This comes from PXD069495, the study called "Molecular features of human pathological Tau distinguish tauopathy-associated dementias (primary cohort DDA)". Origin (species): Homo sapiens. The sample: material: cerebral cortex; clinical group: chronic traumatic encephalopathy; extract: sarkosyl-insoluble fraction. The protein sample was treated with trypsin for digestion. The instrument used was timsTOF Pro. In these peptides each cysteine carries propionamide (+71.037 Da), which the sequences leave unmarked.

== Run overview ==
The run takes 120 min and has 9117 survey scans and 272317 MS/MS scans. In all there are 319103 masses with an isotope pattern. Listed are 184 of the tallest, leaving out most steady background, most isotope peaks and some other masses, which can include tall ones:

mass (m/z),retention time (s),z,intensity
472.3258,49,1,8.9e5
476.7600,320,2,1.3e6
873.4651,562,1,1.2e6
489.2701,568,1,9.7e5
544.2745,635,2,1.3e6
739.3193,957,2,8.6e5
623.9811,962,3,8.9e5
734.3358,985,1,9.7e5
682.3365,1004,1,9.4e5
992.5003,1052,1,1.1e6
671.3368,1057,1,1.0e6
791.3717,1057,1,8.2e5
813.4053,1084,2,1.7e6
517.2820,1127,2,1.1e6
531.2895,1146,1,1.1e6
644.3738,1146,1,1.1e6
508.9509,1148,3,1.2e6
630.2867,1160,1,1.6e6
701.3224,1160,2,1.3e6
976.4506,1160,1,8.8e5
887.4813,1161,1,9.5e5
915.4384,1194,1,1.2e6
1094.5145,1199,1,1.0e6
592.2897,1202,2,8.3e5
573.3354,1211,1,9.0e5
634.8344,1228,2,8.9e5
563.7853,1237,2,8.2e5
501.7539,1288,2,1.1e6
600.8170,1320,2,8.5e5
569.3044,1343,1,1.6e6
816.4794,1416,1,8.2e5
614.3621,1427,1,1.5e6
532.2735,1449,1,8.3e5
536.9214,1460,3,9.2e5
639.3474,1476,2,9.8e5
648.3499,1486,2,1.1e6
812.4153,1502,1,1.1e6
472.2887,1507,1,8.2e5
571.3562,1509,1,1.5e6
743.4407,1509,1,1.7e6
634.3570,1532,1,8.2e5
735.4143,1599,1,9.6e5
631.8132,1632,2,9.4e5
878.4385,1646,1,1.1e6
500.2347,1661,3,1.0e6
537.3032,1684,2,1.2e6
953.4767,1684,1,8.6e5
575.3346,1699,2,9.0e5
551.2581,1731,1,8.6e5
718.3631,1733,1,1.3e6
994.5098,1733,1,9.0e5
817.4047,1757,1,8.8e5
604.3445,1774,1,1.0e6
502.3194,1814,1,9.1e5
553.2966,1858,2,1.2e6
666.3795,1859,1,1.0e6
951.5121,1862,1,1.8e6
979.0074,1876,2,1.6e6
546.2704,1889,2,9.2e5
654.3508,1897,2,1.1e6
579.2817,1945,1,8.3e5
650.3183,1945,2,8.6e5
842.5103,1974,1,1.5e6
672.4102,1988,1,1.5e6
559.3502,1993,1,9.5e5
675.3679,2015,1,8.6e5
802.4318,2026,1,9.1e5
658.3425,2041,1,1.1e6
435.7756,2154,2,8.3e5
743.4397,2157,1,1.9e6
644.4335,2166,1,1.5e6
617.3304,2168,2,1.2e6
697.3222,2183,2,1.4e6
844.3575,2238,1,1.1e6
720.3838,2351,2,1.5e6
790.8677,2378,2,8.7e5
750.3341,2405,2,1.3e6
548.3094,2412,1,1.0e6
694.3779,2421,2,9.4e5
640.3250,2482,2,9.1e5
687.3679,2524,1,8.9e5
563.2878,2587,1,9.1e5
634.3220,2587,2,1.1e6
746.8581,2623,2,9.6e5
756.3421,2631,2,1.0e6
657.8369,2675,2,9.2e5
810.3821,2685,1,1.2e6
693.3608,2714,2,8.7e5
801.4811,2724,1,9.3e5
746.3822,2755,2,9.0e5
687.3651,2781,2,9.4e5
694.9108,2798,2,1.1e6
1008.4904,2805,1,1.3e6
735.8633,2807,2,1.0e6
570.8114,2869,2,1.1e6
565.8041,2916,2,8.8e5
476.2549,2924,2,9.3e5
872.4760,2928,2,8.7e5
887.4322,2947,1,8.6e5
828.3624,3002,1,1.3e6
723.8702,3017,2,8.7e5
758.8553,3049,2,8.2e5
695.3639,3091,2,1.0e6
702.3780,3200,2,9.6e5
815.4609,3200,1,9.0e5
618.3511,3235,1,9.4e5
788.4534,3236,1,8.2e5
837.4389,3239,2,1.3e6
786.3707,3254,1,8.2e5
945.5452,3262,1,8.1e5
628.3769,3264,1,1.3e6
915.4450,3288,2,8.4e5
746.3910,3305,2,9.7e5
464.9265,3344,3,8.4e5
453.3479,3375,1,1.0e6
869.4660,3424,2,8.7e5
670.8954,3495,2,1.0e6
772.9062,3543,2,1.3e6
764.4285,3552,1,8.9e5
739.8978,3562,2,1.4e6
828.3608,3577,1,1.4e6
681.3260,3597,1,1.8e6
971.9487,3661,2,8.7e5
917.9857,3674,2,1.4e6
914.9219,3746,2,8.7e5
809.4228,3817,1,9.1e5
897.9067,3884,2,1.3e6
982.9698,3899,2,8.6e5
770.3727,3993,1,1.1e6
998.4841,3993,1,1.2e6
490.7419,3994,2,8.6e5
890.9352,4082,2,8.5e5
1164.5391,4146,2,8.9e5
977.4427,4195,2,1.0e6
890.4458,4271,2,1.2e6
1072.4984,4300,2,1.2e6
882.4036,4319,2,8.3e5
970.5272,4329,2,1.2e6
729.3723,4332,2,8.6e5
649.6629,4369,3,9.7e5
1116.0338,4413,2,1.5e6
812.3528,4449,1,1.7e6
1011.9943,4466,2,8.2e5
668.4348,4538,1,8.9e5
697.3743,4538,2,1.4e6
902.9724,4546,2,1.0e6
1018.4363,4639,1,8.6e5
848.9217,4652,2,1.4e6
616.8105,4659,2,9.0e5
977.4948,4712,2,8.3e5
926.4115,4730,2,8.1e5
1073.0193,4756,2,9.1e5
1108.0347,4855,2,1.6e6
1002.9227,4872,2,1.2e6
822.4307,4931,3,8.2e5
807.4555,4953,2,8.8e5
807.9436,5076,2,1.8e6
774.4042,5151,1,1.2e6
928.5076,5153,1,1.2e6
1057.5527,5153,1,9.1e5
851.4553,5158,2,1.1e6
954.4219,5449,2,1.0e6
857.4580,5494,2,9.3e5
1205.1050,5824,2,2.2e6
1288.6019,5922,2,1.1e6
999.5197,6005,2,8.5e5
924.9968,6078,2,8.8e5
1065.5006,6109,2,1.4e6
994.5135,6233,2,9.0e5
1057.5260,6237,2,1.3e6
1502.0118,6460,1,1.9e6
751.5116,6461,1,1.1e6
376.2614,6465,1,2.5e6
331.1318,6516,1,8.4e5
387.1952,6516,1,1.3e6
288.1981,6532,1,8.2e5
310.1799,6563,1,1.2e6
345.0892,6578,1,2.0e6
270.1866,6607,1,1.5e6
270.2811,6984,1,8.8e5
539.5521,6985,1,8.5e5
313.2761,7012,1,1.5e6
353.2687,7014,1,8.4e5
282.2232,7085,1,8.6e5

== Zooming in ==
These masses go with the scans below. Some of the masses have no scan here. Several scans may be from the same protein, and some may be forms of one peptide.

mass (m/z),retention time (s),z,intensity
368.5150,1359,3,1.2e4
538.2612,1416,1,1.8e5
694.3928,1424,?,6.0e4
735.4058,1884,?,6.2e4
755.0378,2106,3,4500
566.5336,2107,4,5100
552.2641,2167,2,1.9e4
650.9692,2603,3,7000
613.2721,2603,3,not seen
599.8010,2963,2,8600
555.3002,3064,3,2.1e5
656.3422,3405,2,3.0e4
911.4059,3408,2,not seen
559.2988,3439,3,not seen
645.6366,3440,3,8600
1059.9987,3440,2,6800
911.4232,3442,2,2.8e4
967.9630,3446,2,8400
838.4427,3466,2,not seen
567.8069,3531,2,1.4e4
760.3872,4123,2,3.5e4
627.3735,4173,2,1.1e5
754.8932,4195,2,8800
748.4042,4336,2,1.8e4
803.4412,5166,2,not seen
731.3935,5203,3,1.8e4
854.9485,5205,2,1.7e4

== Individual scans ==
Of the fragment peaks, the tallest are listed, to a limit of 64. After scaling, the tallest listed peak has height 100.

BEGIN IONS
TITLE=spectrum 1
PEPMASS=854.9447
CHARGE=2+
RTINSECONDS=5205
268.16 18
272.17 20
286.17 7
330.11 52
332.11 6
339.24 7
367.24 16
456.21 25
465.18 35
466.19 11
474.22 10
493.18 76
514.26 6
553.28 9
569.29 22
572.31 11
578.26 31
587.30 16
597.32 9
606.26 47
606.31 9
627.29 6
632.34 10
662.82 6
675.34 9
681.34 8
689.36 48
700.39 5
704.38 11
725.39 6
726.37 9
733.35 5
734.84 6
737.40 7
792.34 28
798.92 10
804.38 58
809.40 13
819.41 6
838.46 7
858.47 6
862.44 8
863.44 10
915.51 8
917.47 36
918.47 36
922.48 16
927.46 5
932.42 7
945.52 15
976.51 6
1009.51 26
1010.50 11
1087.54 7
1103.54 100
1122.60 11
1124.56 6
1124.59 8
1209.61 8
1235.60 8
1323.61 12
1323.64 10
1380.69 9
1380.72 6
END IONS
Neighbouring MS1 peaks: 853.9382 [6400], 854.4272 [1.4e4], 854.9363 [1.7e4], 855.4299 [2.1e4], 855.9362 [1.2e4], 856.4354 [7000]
Hits:
- SLSDALISLQM[+15.9949]VYPR: fairly confident
From: Nck-associated protein 1 (NCKAP1, Q9Y2A7)
Marked peaks:
272.17	y2
456.21	b5-H2O
474.22	b5
553.28	y9-NH3(2+)
569.29	b6-H2O
587.30	b6
681.34	y5
700.39	b7
809.40	y6
922.48	y7
945.52	y8-CH4SO
1009.51	y8
1122.60	y9
Further peaks fit a co-eluting peptide: AQLADSFHLQQFFR, 2+, precursor 854.44. Ions: y4 597.32, b7 733.35, y6 838.46, y9 1209.61

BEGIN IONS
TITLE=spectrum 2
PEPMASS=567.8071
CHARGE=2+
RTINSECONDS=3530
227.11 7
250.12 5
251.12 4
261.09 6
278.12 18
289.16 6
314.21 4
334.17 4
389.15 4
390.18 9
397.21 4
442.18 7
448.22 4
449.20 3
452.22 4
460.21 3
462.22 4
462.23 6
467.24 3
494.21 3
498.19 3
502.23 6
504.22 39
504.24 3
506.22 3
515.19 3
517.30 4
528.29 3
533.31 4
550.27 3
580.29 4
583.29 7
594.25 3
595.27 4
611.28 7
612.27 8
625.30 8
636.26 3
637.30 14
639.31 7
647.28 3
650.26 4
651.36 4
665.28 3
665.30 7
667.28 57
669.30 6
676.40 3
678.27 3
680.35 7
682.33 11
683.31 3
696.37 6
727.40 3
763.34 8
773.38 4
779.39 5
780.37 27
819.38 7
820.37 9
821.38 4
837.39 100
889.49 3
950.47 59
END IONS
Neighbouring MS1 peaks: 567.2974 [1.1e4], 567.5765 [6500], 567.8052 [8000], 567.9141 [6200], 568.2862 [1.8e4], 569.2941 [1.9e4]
Hits:
- AIIGLYNYAH: confident
From: Nck-associated protein 1 (NCKAP1, Q9Y2A7)
Marked peaks:
227.11	y2
250.12	int(YN-CO)
278.12	int(YN)
334.17	int(GLY)
390.18	y3
448.22	int(GLYN)
504.22	y4
650.26	y5-NH3
667.28	y5
763.34	y6-NH3
780.37	y6
820.37	y7-NH3
837.39	y7
950.47	y8

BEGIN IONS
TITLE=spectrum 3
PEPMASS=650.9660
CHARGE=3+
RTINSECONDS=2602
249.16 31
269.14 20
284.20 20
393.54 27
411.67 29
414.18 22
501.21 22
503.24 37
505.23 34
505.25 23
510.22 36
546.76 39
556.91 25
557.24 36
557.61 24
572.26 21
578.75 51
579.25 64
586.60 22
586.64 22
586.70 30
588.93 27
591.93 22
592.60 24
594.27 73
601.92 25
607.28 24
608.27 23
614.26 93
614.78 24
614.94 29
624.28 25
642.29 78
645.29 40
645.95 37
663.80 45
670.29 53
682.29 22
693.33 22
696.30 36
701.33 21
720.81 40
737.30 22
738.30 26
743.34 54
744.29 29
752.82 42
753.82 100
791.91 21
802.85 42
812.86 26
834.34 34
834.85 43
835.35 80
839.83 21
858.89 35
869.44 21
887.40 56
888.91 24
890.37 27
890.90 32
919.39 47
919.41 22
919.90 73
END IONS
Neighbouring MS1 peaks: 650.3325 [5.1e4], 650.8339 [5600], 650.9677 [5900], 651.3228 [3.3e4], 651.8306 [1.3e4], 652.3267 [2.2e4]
Hits:
- IGLYNYAHEM[+15.9949]THGASDR: confident
From: Nck-associated protein 1 (NCKAP1, Q9Y2A7)
Marked peaks:
501.21	y9-H2O(2+)
505.23	y5
510.22	y9(2+)
578.75	y10(2+)
579.25	y10(2+) 13C
614.26	y11(2+)
624.28	y6-H2O
642.29	y6
645.29	parent-NH3(3+)
720.81	y13-CH4SO(2+)
743.34	y7
744.29	y13-NH3(2+)
752.82	y13(2+)
834.34	y14(2+)
834.85	y14(2+) 13C
835.35	y14(2+) 13C2
858.89	y15-CH4SO(2+)
887.40	y16-CH4SO(2+)
890.37	y8
890.90	y15(2+)
919.39	y16(2+)
919.90	y16(2+) 13C

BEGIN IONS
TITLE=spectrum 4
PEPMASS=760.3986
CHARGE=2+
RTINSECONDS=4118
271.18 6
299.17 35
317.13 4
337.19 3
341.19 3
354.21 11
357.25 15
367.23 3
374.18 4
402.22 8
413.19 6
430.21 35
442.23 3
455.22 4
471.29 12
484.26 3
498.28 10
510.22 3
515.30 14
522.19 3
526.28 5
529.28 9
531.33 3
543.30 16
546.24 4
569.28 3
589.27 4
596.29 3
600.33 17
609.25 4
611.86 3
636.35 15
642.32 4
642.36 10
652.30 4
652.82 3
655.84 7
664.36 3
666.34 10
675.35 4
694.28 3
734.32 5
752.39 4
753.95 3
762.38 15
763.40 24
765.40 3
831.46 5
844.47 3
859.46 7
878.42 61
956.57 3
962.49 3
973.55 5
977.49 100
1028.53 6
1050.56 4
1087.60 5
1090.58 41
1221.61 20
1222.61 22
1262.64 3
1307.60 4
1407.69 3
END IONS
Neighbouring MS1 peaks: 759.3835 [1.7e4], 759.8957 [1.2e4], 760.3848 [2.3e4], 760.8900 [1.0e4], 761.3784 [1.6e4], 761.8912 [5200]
Hits:
- LGQMIVDYENPLK: confident
From: Nck-associated protein 1 (NCKAP1, Q9Y2A7)
Marked peaks:
271.18	a3
299.17	b3
317.13	int(GQM)
357.25	y3
402.22	a4
413.19	b4-NH3
430.21	b4
471.29	y4
515.30	a5
526.28	b5-NH3
543.30	b5
600.33	y5
642.36	b6
666.34	y11-H2O(2+)
763.40	y6
878.42	y7
977.49	y8
1090.58	y9
1221.61	y10
1222.61	y10 13C

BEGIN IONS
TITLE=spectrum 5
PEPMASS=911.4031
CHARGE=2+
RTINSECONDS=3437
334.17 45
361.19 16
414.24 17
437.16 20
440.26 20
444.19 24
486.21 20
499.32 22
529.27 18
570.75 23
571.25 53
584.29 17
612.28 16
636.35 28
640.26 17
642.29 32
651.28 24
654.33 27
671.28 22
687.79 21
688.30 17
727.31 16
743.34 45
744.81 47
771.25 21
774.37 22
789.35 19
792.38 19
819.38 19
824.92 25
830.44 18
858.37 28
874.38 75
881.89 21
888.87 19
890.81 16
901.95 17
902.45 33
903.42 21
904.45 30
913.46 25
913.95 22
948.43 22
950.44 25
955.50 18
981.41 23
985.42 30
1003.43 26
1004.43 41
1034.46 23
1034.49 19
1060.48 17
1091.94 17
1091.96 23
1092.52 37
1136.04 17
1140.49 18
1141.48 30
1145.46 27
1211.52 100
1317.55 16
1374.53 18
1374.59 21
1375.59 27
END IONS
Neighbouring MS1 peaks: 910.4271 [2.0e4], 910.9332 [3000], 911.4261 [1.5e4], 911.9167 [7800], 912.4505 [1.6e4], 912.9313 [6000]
Hits:
- GLYNYAHEMTHGASDR: confident
From: Nck-associated protein 1 (NCKAP1, Q9Y2A7)
Marked peaks:
334.17	b3
486.21	int(NYAH)
570.75	y10(2+)
642.29	y6
687.79	b12(2+)
743.34	y7
744.81	y13(2+)
819.38	b7
874.38	y8
948.43	b8
985.42	y9-H2O
1003.43	y9
1140.49	y10
1211.52	y11
1317.55	b11
1374.59	b12
1375.59	b12 13C

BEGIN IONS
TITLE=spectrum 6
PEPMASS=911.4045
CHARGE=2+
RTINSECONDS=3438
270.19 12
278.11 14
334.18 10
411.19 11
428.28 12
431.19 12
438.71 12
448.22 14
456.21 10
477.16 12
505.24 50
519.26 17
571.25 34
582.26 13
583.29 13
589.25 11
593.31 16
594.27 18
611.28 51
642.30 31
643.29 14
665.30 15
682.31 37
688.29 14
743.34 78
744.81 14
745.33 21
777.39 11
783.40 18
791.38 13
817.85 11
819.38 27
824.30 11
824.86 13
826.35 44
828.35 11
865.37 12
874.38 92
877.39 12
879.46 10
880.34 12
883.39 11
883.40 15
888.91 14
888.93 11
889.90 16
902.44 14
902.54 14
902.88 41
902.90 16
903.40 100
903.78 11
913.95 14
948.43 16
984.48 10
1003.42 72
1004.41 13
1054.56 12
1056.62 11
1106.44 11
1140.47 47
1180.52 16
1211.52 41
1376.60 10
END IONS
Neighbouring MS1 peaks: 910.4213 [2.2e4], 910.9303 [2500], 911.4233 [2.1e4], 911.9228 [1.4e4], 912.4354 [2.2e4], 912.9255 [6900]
Same precursor as scan 5 and at about the same time. Shared peaks include scan 5's b8, y6, y7, y8, y9, y10, y11 and y13(2+).
Hits:
- GLYNYAHEMTHGASDR: confident
From: Nck-associated protein 1 (NCKAP1, Q9Y2A7)
Marked peaks:
278.11	int(YN)
334.18	b3
431.19	b4-NH3
448.22	b4
505.24	y5
583.29	a5
611.28	b5
642.30	y6
665.30	b6-NH3
682.31	b6
743.34	y7
744.81	y13(2+)
791.38	a7
817.85	y14-NH3(2+)
819.38	b7
826.35	y14(2+)
874.38	y8
902.88	parent-NH3(2+)
948.43	b8
1003.42	y9
1140.47	y10
1180.52	b10
1211.52	y11

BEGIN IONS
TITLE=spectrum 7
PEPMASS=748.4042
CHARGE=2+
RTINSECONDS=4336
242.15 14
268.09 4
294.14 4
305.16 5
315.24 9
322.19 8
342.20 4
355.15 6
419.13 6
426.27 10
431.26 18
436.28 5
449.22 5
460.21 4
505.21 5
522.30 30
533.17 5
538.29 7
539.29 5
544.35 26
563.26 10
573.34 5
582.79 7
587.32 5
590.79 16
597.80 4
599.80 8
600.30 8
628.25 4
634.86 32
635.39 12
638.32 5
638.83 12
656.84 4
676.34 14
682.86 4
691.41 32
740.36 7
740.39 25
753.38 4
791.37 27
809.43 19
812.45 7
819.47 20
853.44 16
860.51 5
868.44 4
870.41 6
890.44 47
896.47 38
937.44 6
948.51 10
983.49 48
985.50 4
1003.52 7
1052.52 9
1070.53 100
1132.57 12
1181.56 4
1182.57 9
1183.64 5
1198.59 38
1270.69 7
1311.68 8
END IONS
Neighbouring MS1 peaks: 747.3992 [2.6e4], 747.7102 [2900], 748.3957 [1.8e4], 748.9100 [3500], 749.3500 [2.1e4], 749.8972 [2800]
Hits:
- LALQSSSCLSLFR: confident
From: Nck-associated protein 1 (NCKAP1, Q9Y2A7)
Marked peaks:
242.15	int(LQ)
305.16	y2-NH3
322.19	y2
426.27	b4
522.30	y4
590.79	y10-H2O(2+)
599.80	y10(2+)
600.30	y10(2+) 13C
635.39	y5
682.86	y12-H2O(2+)
809.43	y6
896.47	y7
983.49	y8
1052.52	y9-H2O
1070.53	y9
1181.56	y10-NH3
1198.59	y10
1311.68	y11

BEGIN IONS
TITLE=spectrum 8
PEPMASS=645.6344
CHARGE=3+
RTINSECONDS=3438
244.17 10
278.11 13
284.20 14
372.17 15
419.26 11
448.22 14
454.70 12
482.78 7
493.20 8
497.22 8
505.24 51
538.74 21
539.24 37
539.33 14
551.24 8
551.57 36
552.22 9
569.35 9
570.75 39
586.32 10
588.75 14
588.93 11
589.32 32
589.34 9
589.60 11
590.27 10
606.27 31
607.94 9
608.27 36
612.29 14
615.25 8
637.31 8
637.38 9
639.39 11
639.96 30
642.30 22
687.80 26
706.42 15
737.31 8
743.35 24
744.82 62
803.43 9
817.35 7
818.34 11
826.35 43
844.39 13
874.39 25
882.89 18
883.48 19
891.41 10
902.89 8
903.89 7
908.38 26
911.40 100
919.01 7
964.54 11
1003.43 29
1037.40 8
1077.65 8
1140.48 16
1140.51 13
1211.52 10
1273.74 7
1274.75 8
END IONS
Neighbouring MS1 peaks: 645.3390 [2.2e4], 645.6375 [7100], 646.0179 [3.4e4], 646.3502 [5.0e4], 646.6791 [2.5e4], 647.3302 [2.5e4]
Relative to scan 3, this peptide measures about 15.99 Da lighter. Recurring here: that scan's y5, y6 and y7. Shifted by that mass, divided by the ion's charge: that scan's y8 to 874.39, y10(2+) to 570.75, y11(2+) to 606.27, y13(2+) to 744.82, y14(2+) to 826.35.
Hits:
- IGLYNYAHEMTHGASDR: confident
From: Nck-associated protein 1 (NCKAP1, Q9Y2A7)
Marked peaks:
278.11	int(YN)
284.20	b3
372.17	y7(2+)
448.22	y4
505.24	y5
551.24	y14(3+)
570.75	y10(2+)
588.93	y15(3+)
606.27	y11(2+)
607.94	y16(3+)
639.96	parent-NH3(3+)
642.30	y6
687.80	y12(2+)
743.35	y7
744.82	y13(2+)
817.35	y14-H2O(2+)
826.35	y14(2+)
874.39	y8
882.89	y15(2+)
902.89	y16-NH3(2+)
911.40	y16(2+)
1003.43	y9
1140.48	y10
1211.52	y11

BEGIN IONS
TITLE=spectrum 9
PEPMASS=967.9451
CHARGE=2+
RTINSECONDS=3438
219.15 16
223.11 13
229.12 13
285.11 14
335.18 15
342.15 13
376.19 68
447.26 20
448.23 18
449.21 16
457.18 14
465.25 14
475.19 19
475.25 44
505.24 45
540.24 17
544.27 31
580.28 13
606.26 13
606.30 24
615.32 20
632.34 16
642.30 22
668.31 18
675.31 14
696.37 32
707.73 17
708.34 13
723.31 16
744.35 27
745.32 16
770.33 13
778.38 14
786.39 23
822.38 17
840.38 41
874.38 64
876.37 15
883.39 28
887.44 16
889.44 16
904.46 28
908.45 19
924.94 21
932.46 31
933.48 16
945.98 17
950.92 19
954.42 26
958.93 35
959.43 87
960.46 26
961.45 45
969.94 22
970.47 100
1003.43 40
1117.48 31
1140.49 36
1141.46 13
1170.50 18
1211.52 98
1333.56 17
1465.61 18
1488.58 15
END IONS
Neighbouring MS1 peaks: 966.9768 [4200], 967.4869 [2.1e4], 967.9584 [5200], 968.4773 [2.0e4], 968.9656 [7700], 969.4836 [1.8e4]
The same neutral mass as scan 8, at another charge and at about the same time. Shared peaks include that scan's y5, y6, y8, y9, y10, y11 and y11(2+).
Hits:
- IGLYNYAHEMTHGASDR: confident
From: Nck-associated protein 1 (NCKAP1, Q9Y2A7)
Marked peaks:
447.26	b4
505.24	y5
544.27	b5-NH3
606.26	y11(2+)
642.30	y6
744.35	b13(2+)
778.38	b7-NH3
874.38	y8
932.46	b8
958.93	parent-H2O(2+)
959.43	parent-NH3(2+)
1003.43	y9
1140.49	y10
1211.52	y11

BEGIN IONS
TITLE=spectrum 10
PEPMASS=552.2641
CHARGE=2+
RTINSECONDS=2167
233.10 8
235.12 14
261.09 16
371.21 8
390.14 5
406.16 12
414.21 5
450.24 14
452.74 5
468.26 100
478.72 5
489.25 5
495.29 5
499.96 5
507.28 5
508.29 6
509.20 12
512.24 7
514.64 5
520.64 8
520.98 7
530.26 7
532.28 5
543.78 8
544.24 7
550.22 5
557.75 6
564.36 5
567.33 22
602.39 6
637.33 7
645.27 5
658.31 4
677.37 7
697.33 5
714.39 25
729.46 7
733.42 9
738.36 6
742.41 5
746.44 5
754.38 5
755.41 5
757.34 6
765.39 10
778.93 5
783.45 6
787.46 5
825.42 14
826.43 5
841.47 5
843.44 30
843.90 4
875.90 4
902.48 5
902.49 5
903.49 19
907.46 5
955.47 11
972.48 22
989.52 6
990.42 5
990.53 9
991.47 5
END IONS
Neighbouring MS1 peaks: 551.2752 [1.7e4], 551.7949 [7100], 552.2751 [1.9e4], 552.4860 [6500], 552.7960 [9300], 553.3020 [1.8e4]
Hits:
- MEEFVPHSK: confident
From: Nck-associated protein 1 (NCKAP1, Q9Y2A7)
Marked peaks:
233.10	a2
235.12	int(PH)
261.09	b2
371.21	y3
390.14	b3
406.16	int(EEF)
450.24	y4-H2O
468.26	y4
567.33	y5
714.39	y6
825.42	y7-H2O
826.43	y7-NH3
843.44	y7
955.47	y8-NH3
972.48	y8

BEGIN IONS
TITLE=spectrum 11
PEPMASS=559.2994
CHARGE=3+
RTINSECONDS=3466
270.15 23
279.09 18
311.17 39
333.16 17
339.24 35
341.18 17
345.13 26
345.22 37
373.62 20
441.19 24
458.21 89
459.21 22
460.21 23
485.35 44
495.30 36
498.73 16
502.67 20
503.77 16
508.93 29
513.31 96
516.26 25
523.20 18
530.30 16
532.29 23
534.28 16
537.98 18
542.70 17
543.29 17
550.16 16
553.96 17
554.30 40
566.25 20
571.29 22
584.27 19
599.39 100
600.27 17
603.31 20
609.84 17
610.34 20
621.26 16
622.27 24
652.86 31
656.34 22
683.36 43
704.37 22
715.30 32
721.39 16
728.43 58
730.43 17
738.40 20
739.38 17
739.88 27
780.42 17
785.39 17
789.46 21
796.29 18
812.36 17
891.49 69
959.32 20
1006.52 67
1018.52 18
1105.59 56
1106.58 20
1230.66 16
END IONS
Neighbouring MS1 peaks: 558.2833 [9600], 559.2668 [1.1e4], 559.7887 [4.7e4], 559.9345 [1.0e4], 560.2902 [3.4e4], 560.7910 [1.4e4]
Hits:
- [+27.9949]-LGQMIVDYENPLKK: leaning
From: Nck-associated protein 1 (NCKAP1, Q9Y2A7), if the peptide is right
Marked peaks:
339.24	int(PLK)
441.19	b4-NH3
458.21	b4
485.35	y4
503.77	y8(2+)
571.29	b5
599.39	y5
609.84	y10(2+)
610.34	y10(2+) 13C
728.43	y6
739.38	y12(2+)
785.39	b7
891.49	y7
1006.52	y8
1105.59	y9

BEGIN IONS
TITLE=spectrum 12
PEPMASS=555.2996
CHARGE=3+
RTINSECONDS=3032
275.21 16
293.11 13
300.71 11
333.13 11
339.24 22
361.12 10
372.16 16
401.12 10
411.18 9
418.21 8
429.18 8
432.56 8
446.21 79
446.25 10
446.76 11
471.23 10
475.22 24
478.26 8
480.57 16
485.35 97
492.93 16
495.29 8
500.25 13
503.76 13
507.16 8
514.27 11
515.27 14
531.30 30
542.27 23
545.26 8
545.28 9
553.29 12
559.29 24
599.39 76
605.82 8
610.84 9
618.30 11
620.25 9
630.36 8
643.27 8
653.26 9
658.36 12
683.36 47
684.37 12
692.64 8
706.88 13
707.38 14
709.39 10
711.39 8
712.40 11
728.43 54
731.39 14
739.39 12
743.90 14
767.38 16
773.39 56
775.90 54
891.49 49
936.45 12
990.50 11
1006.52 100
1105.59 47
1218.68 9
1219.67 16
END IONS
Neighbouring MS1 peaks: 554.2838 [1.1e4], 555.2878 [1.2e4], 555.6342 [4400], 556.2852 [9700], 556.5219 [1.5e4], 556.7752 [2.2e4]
Hits:
- LGQM[+15.9949]IVDYENPLKK: confident
From: Nck-associated protein 1 (NCKAP1, Q9Y2A7)
Marked peaks:
275.21	y2
293.11	int(YE)
339.24	int(PLK)
418.21	a4
429.18	b4-NH3
446.21	b4
446.25	y7(2+)
485.35	y4
503.76	y8(2+)
531.30	a5
542.27	b5-NH3
553.29	y9(2+)
559.29	b5
599.39	y5
630.36	a6
658.36	b6
683.36	y11(2+)
709.39	b7-CH4SO
711.39	y6-NH3
728.43	y6
743.90	y13-CH4SO(2+)
767.38	y13-NH3(2+)
773.39	b7
775.90	y13(2+)
891.49	y7
936.45	b8
1006.52	y8
1105.59	y9
1218.68	y10

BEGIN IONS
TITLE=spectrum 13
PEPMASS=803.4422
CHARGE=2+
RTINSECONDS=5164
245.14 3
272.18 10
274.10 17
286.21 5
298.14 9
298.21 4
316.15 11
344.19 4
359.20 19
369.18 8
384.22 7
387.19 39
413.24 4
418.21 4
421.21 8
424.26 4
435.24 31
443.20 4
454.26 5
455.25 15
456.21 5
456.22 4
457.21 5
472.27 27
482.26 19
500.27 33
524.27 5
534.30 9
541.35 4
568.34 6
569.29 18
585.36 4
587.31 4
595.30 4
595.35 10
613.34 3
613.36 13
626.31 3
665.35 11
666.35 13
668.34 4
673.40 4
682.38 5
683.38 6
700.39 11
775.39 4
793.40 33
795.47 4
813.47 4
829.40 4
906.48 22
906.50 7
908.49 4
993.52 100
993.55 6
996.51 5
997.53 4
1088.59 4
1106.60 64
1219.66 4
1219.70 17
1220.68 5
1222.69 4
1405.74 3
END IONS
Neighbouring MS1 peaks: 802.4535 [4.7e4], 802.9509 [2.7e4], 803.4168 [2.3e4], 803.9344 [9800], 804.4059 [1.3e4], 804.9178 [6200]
Hits:
- LSDALISLQMVYPR: confident
From: Nck-associated protein 1 (NCKAP1, Q9Y2A7)
Marked peaks:
272.18	y2
274.10	int(SDA)
298.14	b3-H2O
298.21	int(ALI)
316.15	b3
359.20	a4
369.18	b4-H2O
387.19	b4
418.21	y3-NH3
435.24	y3
472.27	a5
482.26	b5-H2O
500.27	b5
534.30	y4
585.36	a6
595.35	b6-H2O
613.36	b6
665.35	y5
682.38	b7-H2O
700.39	b7
793.40	y6
795.47	b8-H2O
813.47	b8
906.48	y7
993.52	y8
1088.59	y9-H2O
1106.60	y9
1219.70	y10
1405.74	y12

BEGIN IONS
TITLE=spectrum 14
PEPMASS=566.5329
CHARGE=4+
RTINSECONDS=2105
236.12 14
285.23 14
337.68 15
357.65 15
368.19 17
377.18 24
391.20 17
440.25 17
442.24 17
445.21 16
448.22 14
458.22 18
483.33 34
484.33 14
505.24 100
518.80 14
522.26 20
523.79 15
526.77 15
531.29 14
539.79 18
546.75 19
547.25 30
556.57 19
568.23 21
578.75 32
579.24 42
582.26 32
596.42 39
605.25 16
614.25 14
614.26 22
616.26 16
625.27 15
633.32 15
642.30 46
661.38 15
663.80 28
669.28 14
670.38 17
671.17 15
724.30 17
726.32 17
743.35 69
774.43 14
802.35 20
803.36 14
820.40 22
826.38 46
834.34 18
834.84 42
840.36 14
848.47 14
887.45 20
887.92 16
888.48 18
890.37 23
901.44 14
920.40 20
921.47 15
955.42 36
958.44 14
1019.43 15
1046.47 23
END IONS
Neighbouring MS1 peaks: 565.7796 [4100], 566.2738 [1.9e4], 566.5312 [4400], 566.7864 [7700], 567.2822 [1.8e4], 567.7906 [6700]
Relative to scan 3, this peptide measures about 312.23 Da heavier. The peaks in common include scan 3's y5, y6, y7, y8, y10(2+), y11(2+) and y14(2+).
Hits:
- KAIIGLYNYAHEM[+15.9949]THGASDR: confident
From: Nck-associated protein 1 (NCKAP1, Q9Y2A7)
Marked peaks:
285.23	a3
377.18	y3
391.20	int(LYN)
448.22	y4
483.33	b5
505.24	y5
518.80	b9(2+)
546.75	y10-CH4SO(2+)
556.57	y14(3+)
578.75	y10(2+)
579.24	y10(2+) 13C
582.26	y11-CH4SO(2+)
596.42	b6
605.25	y11-H2O(2+)
614.26	y11(2+)
625.27	y6-NH3
642.30	y6
726.32	y7-NH3
743.35	y7
802.35	y14-CH4SO(2+)
834.34	y14(2+)
890.37	y8
955.42	y9-CH4SO
1019.43	y9

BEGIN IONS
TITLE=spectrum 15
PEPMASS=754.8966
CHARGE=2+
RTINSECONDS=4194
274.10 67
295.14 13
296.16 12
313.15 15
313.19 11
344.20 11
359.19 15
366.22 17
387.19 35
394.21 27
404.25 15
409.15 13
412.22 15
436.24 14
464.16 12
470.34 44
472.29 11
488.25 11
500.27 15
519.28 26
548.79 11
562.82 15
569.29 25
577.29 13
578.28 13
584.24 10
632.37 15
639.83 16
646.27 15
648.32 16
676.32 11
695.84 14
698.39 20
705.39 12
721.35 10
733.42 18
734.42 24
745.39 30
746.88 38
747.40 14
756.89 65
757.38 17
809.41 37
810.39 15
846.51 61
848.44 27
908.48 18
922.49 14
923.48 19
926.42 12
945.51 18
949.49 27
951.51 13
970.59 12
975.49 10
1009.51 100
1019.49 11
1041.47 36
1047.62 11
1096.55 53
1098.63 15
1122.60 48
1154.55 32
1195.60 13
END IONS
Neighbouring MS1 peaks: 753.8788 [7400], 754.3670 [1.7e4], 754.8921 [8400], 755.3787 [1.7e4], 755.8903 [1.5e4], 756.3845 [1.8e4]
Relative to scan 1, this peptide measures about 200.10 Da lighter. Shared peaks include scan 1's y6, y7, y8 and y9.
Hits:
- SDALISLQM[+15.9949]VYPR: confident
From: Nck-associated protein 1 (NCKAP1, Q9Y2A7)
Marked peaks:
274.10	b3
359.19	a4
387.19	b4
500.27	b5
569.29	b6-H2O
809.41	y6
922.49	y7
945.51	y8-CH4SO
975.49	b9
1009.51	y8
1122.60	y9

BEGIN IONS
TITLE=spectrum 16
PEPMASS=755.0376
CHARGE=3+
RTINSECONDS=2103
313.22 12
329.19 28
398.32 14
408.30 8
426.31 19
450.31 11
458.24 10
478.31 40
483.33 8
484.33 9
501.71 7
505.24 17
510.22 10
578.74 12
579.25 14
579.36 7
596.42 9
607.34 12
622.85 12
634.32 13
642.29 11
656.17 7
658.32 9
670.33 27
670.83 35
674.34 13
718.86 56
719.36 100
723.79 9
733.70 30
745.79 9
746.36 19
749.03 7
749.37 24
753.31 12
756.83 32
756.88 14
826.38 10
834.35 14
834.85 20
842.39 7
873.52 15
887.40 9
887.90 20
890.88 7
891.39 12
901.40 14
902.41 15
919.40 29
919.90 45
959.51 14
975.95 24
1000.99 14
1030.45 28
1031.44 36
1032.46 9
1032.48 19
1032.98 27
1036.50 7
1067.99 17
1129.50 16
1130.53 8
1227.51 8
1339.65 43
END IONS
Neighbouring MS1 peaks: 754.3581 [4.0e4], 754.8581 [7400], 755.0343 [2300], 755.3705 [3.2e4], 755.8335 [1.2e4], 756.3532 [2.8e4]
Same neutral mass as scan 14, at another charge and at about the same time. The peaks in common include scan 14's b5, b6, y5, y6, y10(2+) and y14(2+).
Hits:
- KAIIGLYNYAHEM[+15.9949]THGASDR: confident
From: Nck-associated protein 1 (NCKAP1, Q9Y2A7)
Marked peaks:
313.22	b3
408.30	b4-H2O
426.31	b4
483.33	b5
505.24	y5
510.22	y9(2+)
578.74	y10(2+)
579.25	y10(2+) 13C
596.42	b6
622.85	b11(2+)
642.29	y6
733.70	parent-CH4SO(3+)
749.03	parent-H2O(3+)
749.37	parent-NH3(3+)
826.38	y8-CH4SO
834.35	y14(2+)
834.85	y14(2+) 13C
873.52	b8
887.40	y16-CH4SO(2+)
890.88	y15(2+)
891.39	y15(2+) 13C
919.40	y16(2+)
919.90	y16(2+) 13C
975.95	y17(2+)
1032.48	y18(2+)
1032.98	y18(2+) 13C
1067.99	y19(2+)
1227.51	y11
Further peaks fit a co-eluting peptide: APPLVENEEAEPGR, 2+, precursor 754.37. Ions: y3 329.19, b6 607.34, y6 658.32, y8 901.40, y9 1030.45, y12 1339.65

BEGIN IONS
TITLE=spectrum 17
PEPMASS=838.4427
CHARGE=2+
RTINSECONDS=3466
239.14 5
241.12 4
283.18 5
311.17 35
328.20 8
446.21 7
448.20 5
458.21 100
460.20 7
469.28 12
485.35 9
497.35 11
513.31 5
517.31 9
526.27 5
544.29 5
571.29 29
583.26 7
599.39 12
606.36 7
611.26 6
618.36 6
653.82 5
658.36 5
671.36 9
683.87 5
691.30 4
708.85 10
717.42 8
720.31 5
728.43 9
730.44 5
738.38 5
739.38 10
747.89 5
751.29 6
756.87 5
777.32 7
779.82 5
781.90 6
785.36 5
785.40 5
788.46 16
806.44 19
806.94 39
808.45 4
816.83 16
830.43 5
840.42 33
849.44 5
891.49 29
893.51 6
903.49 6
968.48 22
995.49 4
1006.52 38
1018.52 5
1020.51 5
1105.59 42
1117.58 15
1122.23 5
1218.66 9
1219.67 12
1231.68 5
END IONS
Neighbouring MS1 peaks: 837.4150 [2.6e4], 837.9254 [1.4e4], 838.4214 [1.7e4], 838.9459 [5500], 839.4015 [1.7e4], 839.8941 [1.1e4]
Against scan 12, this peptide measures about 11.99 Da heavier. Recurring here: scan 12's y4, y5, y6, y7, y8, y9 and y10. Shifted by that mass: that scan's b4 to 458.21, b5 to 571.29, b7 to 785.40.
Hits:
- [+27.9949]-LGQMIVDYENPLKK: tentative
From: Nck-associated protein 1 (NCKAP1, Q9Y2A7), if the peptide is right
Marked peaks:
458.21	b4
485.35	y4
544.29	y9-H2O(2+)
571.29	b5
599.39	y5
728.43	y6
756.87	b13-NH3(2+)
785.40	b7
891.49	y7
1006.52	y8
1105.59	y9
1218.66	y10
1219.67	y10 13C

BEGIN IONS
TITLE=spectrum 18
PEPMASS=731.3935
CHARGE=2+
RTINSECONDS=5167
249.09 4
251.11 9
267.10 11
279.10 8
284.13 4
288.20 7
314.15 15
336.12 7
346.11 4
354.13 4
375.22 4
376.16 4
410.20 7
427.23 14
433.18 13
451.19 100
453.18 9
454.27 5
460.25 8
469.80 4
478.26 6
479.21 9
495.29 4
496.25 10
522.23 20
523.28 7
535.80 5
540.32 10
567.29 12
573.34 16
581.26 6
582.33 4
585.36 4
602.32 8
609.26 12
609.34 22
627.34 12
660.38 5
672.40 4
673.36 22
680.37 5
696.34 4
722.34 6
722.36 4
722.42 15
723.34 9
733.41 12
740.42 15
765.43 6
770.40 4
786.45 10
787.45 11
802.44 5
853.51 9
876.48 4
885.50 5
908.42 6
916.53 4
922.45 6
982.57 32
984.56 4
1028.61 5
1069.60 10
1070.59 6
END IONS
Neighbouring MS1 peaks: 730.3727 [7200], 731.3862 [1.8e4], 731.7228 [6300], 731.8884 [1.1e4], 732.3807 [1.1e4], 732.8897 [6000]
Hits:
- NAQLLSLISAPSTM[+15.9949]: confident
From: Nck-associated protein 1 (NCKAP1, Q9Y2A7)
Marked peaks:
249.09	y2-H2O
267.10	y2
314.15	b3
336.12	y3-H2O
354.13	y3
410.20	b4-NH3
427.23	b4
433.18	y4-H2O
451.19	y4
522.23	y5
523.28	b5-NH3
540.32	b5
609.26	y6
609.34	b6-H2O
627.34	b6
722.34	y7
722.42	b7-H2O
740.42	b7
853.51	b8
922.45	y9

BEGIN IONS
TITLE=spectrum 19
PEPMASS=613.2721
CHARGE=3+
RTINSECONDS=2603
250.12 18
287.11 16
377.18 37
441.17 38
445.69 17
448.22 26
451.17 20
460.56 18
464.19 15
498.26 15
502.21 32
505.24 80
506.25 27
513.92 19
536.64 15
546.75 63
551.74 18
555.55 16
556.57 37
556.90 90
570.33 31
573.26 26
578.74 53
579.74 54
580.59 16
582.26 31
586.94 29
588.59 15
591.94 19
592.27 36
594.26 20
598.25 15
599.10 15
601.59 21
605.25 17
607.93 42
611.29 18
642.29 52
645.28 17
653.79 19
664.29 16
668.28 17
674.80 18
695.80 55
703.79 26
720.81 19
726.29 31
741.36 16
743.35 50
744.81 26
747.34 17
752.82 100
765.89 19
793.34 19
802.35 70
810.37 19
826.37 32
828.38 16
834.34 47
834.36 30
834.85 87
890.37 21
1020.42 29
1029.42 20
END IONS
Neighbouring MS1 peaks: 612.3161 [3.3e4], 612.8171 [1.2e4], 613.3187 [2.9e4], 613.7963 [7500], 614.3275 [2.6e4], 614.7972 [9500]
Compared with scan 6, this peptide measures about 16.00 Da heavier. Shared peaks include that scan's b4, b5, y5, y6 and y7. Shifted by that mass, divided by the ion's charge: that scan's y8 to 890.37, y13(2+) to 752.82, y14(2+) to 834.34.
Hits:
- GLYNYAHEM[+15.9949]THGASDR: confident
From: Nck-associated protein 1 (NCKAP1, Q9Y2A7)
Marked peaks:
377.18	y3
441.17	int(YNY)
445.69	y8(2+)
448.22	b4
502.21	y13(3+)
505.24	y5
546.75	y10-CH4SO(2+)
556.57	y14(3+)
578.74	y10(2+)
594.26	b5-NH3
605.25	y11-H2O(2+)
611.29	b5
642.29	y6
695.80	b12(2+)
720.81	y13-CH4SO(2+)
743.35	y7
752.82	y13(2+)
802.35	b7-NH3
826.37	y8-CH4SO
834.34	y14(2+)
834.85	y14(2+) 13C
890.37	y8

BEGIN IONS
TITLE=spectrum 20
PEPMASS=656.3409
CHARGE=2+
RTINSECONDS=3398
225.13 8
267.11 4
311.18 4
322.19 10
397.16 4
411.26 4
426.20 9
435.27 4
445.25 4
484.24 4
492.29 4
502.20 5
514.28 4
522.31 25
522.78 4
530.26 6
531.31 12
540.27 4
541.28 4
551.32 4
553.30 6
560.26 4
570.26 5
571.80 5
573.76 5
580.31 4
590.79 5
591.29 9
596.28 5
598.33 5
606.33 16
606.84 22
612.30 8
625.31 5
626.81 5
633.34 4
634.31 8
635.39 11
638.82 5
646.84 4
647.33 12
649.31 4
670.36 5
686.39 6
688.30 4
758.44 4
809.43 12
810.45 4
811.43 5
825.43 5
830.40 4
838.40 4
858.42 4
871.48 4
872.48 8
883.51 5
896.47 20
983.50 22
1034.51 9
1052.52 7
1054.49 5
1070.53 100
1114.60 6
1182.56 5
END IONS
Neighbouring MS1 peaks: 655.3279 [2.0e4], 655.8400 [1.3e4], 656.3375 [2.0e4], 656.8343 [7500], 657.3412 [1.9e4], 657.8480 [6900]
Relative to scan 7, the neutral mass is about 184.13 Da lighter. The peaks in common include scan 7's y2, y4, y5, y6, y7, y8 and y9.
Hits:
- LQSSSCLSLFR: confident
From: Nck-associated protein 1 (NCKAP1, Q9Y2A7)
Marked peaks:
225.13	b2-NH3
311.18	b3-H2O
322.19	y2
435.27	y3
522.31	y4
590.79	y10-H2O(2+)
591.29	y10-NH3(2+)
635.39	y5
647.33	parent-H2O(2+)
809.43	y6
896.47	y7
983.50	y8
1052.52	y9-H2O
1070.53	y9

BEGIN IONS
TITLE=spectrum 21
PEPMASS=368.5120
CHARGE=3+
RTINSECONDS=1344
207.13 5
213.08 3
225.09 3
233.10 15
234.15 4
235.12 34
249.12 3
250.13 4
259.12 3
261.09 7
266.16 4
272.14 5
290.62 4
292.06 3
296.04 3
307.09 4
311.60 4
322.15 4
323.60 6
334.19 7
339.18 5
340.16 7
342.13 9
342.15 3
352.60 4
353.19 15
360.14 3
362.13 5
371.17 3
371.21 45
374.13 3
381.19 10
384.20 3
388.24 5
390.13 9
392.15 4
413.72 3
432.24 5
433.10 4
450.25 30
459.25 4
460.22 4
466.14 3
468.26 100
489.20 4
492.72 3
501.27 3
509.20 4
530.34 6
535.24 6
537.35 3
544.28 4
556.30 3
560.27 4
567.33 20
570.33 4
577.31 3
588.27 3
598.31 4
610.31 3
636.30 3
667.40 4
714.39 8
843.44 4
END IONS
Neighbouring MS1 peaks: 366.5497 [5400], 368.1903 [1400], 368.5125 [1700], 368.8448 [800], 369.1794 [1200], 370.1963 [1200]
The same neutral mass as scan 10, in a different charge state, but 14 min earlier. Shared peaks include that scan's b2, b3, y3, y4, y5, y6 and y7.
Hits:
- MEEFVPHSK: confident
From: Nck-associated protein 1 (NCKAP1, Q9Y2A7)
Marked peaks:
233.10	a2
234.15	y2
235.12	int(PH)
261.09	b2
322.15	int(PHS)
334.19	int(VPH)
353.19	y3-H2O
371.21	y3
390.13	b3
450.25	y4-H2O
468.26	y4
567.33	y5
714.39	y6
843.44	y7

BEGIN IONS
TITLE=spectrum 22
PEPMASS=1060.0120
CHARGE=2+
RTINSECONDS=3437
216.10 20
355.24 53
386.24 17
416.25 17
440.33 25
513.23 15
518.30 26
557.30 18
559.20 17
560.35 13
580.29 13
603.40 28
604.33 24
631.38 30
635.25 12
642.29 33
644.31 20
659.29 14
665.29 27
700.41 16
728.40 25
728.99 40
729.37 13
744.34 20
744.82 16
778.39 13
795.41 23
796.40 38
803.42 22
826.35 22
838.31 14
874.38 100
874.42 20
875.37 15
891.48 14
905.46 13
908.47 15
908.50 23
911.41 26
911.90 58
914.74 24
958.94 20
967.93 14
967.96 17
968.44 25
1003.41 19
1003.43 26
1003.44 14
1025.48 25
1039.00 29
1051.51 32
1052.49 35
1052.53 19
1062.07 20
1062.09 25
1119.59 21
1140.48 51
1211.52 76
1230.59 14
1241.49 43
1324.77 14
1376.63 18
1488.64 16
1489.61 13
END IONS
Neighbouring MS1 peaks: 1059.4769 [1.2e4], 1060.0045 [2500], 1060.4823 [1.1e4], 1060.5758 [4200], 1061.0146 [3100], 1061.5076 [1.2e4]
Relative to scan 8, the neutral mass is about 184.13 Da heavier. Shared peaks include that scan's y6, y8, y9, y10, y11, y13(2+), y14(2+) and y16(2+).
Hits:
- AIIGLYNYAHEMTHGASDR: confident
From: Nck-associated protein 1 (NCKAP1, Q9Y2A7)
Marked peaks:
355.24	b4
631.38	b6
642.29	y6
728.40	b7-NH3
744.82	y13(2+)
826.35	y14(2+)
874.38	y8
891.48	b8-NH3
908.50	b8
911.41	y16(2+)
958.94	y17-H2O(2+)
967.93	y17(2+)
968.44	y17(2+) 13C
1003.43	y9
1051.51	parent-NH3(2+)
1140.48	y10
1211.52	y11
1488.64	y13

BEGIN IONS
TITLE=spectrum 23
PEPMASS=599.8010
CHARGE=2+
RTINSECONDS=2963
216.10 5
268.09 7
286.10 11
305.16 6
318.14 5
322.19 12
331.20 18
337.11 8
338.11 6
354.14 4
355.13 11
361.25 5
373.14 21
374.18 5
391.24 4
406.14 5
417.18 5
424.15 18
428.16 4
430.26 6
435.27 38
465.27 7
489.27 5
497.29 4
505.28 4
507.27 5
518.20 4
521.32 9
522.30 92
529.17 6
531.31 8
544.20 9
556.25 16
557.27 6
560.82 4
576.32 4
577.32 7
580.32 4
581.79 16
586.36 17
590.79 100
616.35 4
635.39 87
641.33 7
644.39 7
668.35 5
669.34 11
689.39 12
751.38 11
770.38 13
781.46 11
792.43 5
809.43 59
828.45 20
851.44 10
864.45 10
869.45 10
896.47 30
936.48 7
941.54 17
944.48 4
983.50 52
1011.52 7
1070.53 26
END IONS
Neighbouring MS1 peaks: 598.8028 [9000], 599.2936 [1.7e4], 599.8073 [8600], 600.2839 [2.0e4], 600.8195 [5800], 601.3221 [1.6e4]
Compared with scan 20, the neutral mass is about 113.08 Da lighter. The peaks in common include scan 20's y2, y3, y4, y5, y6, y7, y8 and y9.
Hits:
- QSSSCLSLFR: confident
From: Nck-associated protein 1 (NCKAP1, Q9Y2A7)
Marked peaks:
216.10	b2
286.10	b3-NH3
305.16	y2-NH3
322.19	y2
373.14	b4-NH3
435.27	y3
505.28	y4-NH3
522.30	y4
590.79	parent-H2O(2+)
635.39	y5
809.43	y6
896.47	y7
983.50	y8
1070.53	y9

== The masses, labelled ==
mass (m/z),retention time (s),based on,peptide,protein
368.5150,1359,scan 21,MEEFVPHSK,NCKAP1
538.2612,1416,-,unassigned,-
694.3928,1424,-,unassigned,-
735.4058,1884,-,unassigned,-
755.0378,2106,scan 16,KAIIGLYNYAHEM[+15.9949]THGASDR,NCKAP1
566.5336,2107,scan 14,KAIIGLYNYAHEM[+15.9949]THGASDR,NCKAP1
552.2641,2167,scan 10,MEEFVPHSK,NCKAP1
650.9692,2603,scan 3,IGLYNYAHEM[+15.9949]THGASDR,NCKAP1
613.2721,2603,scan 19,GLYNYAHEM[+15.9949]THGASDR,NCKAP1
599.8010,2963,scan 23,QSSSCLSLFR,NCKAP1
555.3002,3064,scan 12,LGQM[+15.9949]IVDYENPLKK,NCKAP1
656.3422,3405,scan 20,LQSSSCLSLFR,NCKAP1
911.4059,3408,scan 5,GLYNYAHEMTHGASDR,NCKAP1
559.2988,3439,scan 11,[+27.9949]-LGQMIVDYENPLKK (uncertain),"NCKAP1, if the peptide is right"
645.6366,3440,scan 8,IGLYNYAHEMTHGASDR,NCKAP1
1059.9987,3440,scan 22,AIIGLYNYAHEMTHGASDR,NCKAP1
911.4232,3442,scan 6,GLYNYAHEMTHGASDR,NCKAP1
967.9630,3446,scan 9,IGLYNYAHEMTHGASDR,NCKAP1
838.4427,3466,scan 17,[+27.9949]-LGQMIVDYENPLKK (uncertain),"NCKAP1, if the peptide is right"
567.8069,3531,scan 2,AIIGLYNYAH,NCKAP1
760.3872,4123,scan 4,LGQMIVDYENPLK,NCKAP1
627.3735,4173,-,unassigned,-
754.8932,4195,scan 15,SDALISLQM[+15.9949]VYPR,NCKAP1
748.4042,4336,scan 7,LALQSSSCLSLFR,NCKAP1
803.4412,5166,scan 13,LSDALISLQMVYPR,NCKAP1
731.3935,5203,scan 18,NAQLLSLISAPSTM[+15.9949],NCKAP1
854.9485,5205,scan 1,SLSDALISLQM[+15.9949]VYPR,NCKAP1

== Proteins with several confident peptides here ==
- Scans 1, 2, 3, 4, 5, 6, 7, 8, 9, 10, 12, 13, 14, 15, 16, 18, 19, 20, 21, 22 and 23: 15 peptides of Nck-associated protein 1 (NCKAP1, Q9Y2A7). These scans cover residues 154-173, 178-191, 193-216, 226-239 and 285-297 of its 1128 residues. Scans 11 and 17 may belong here too.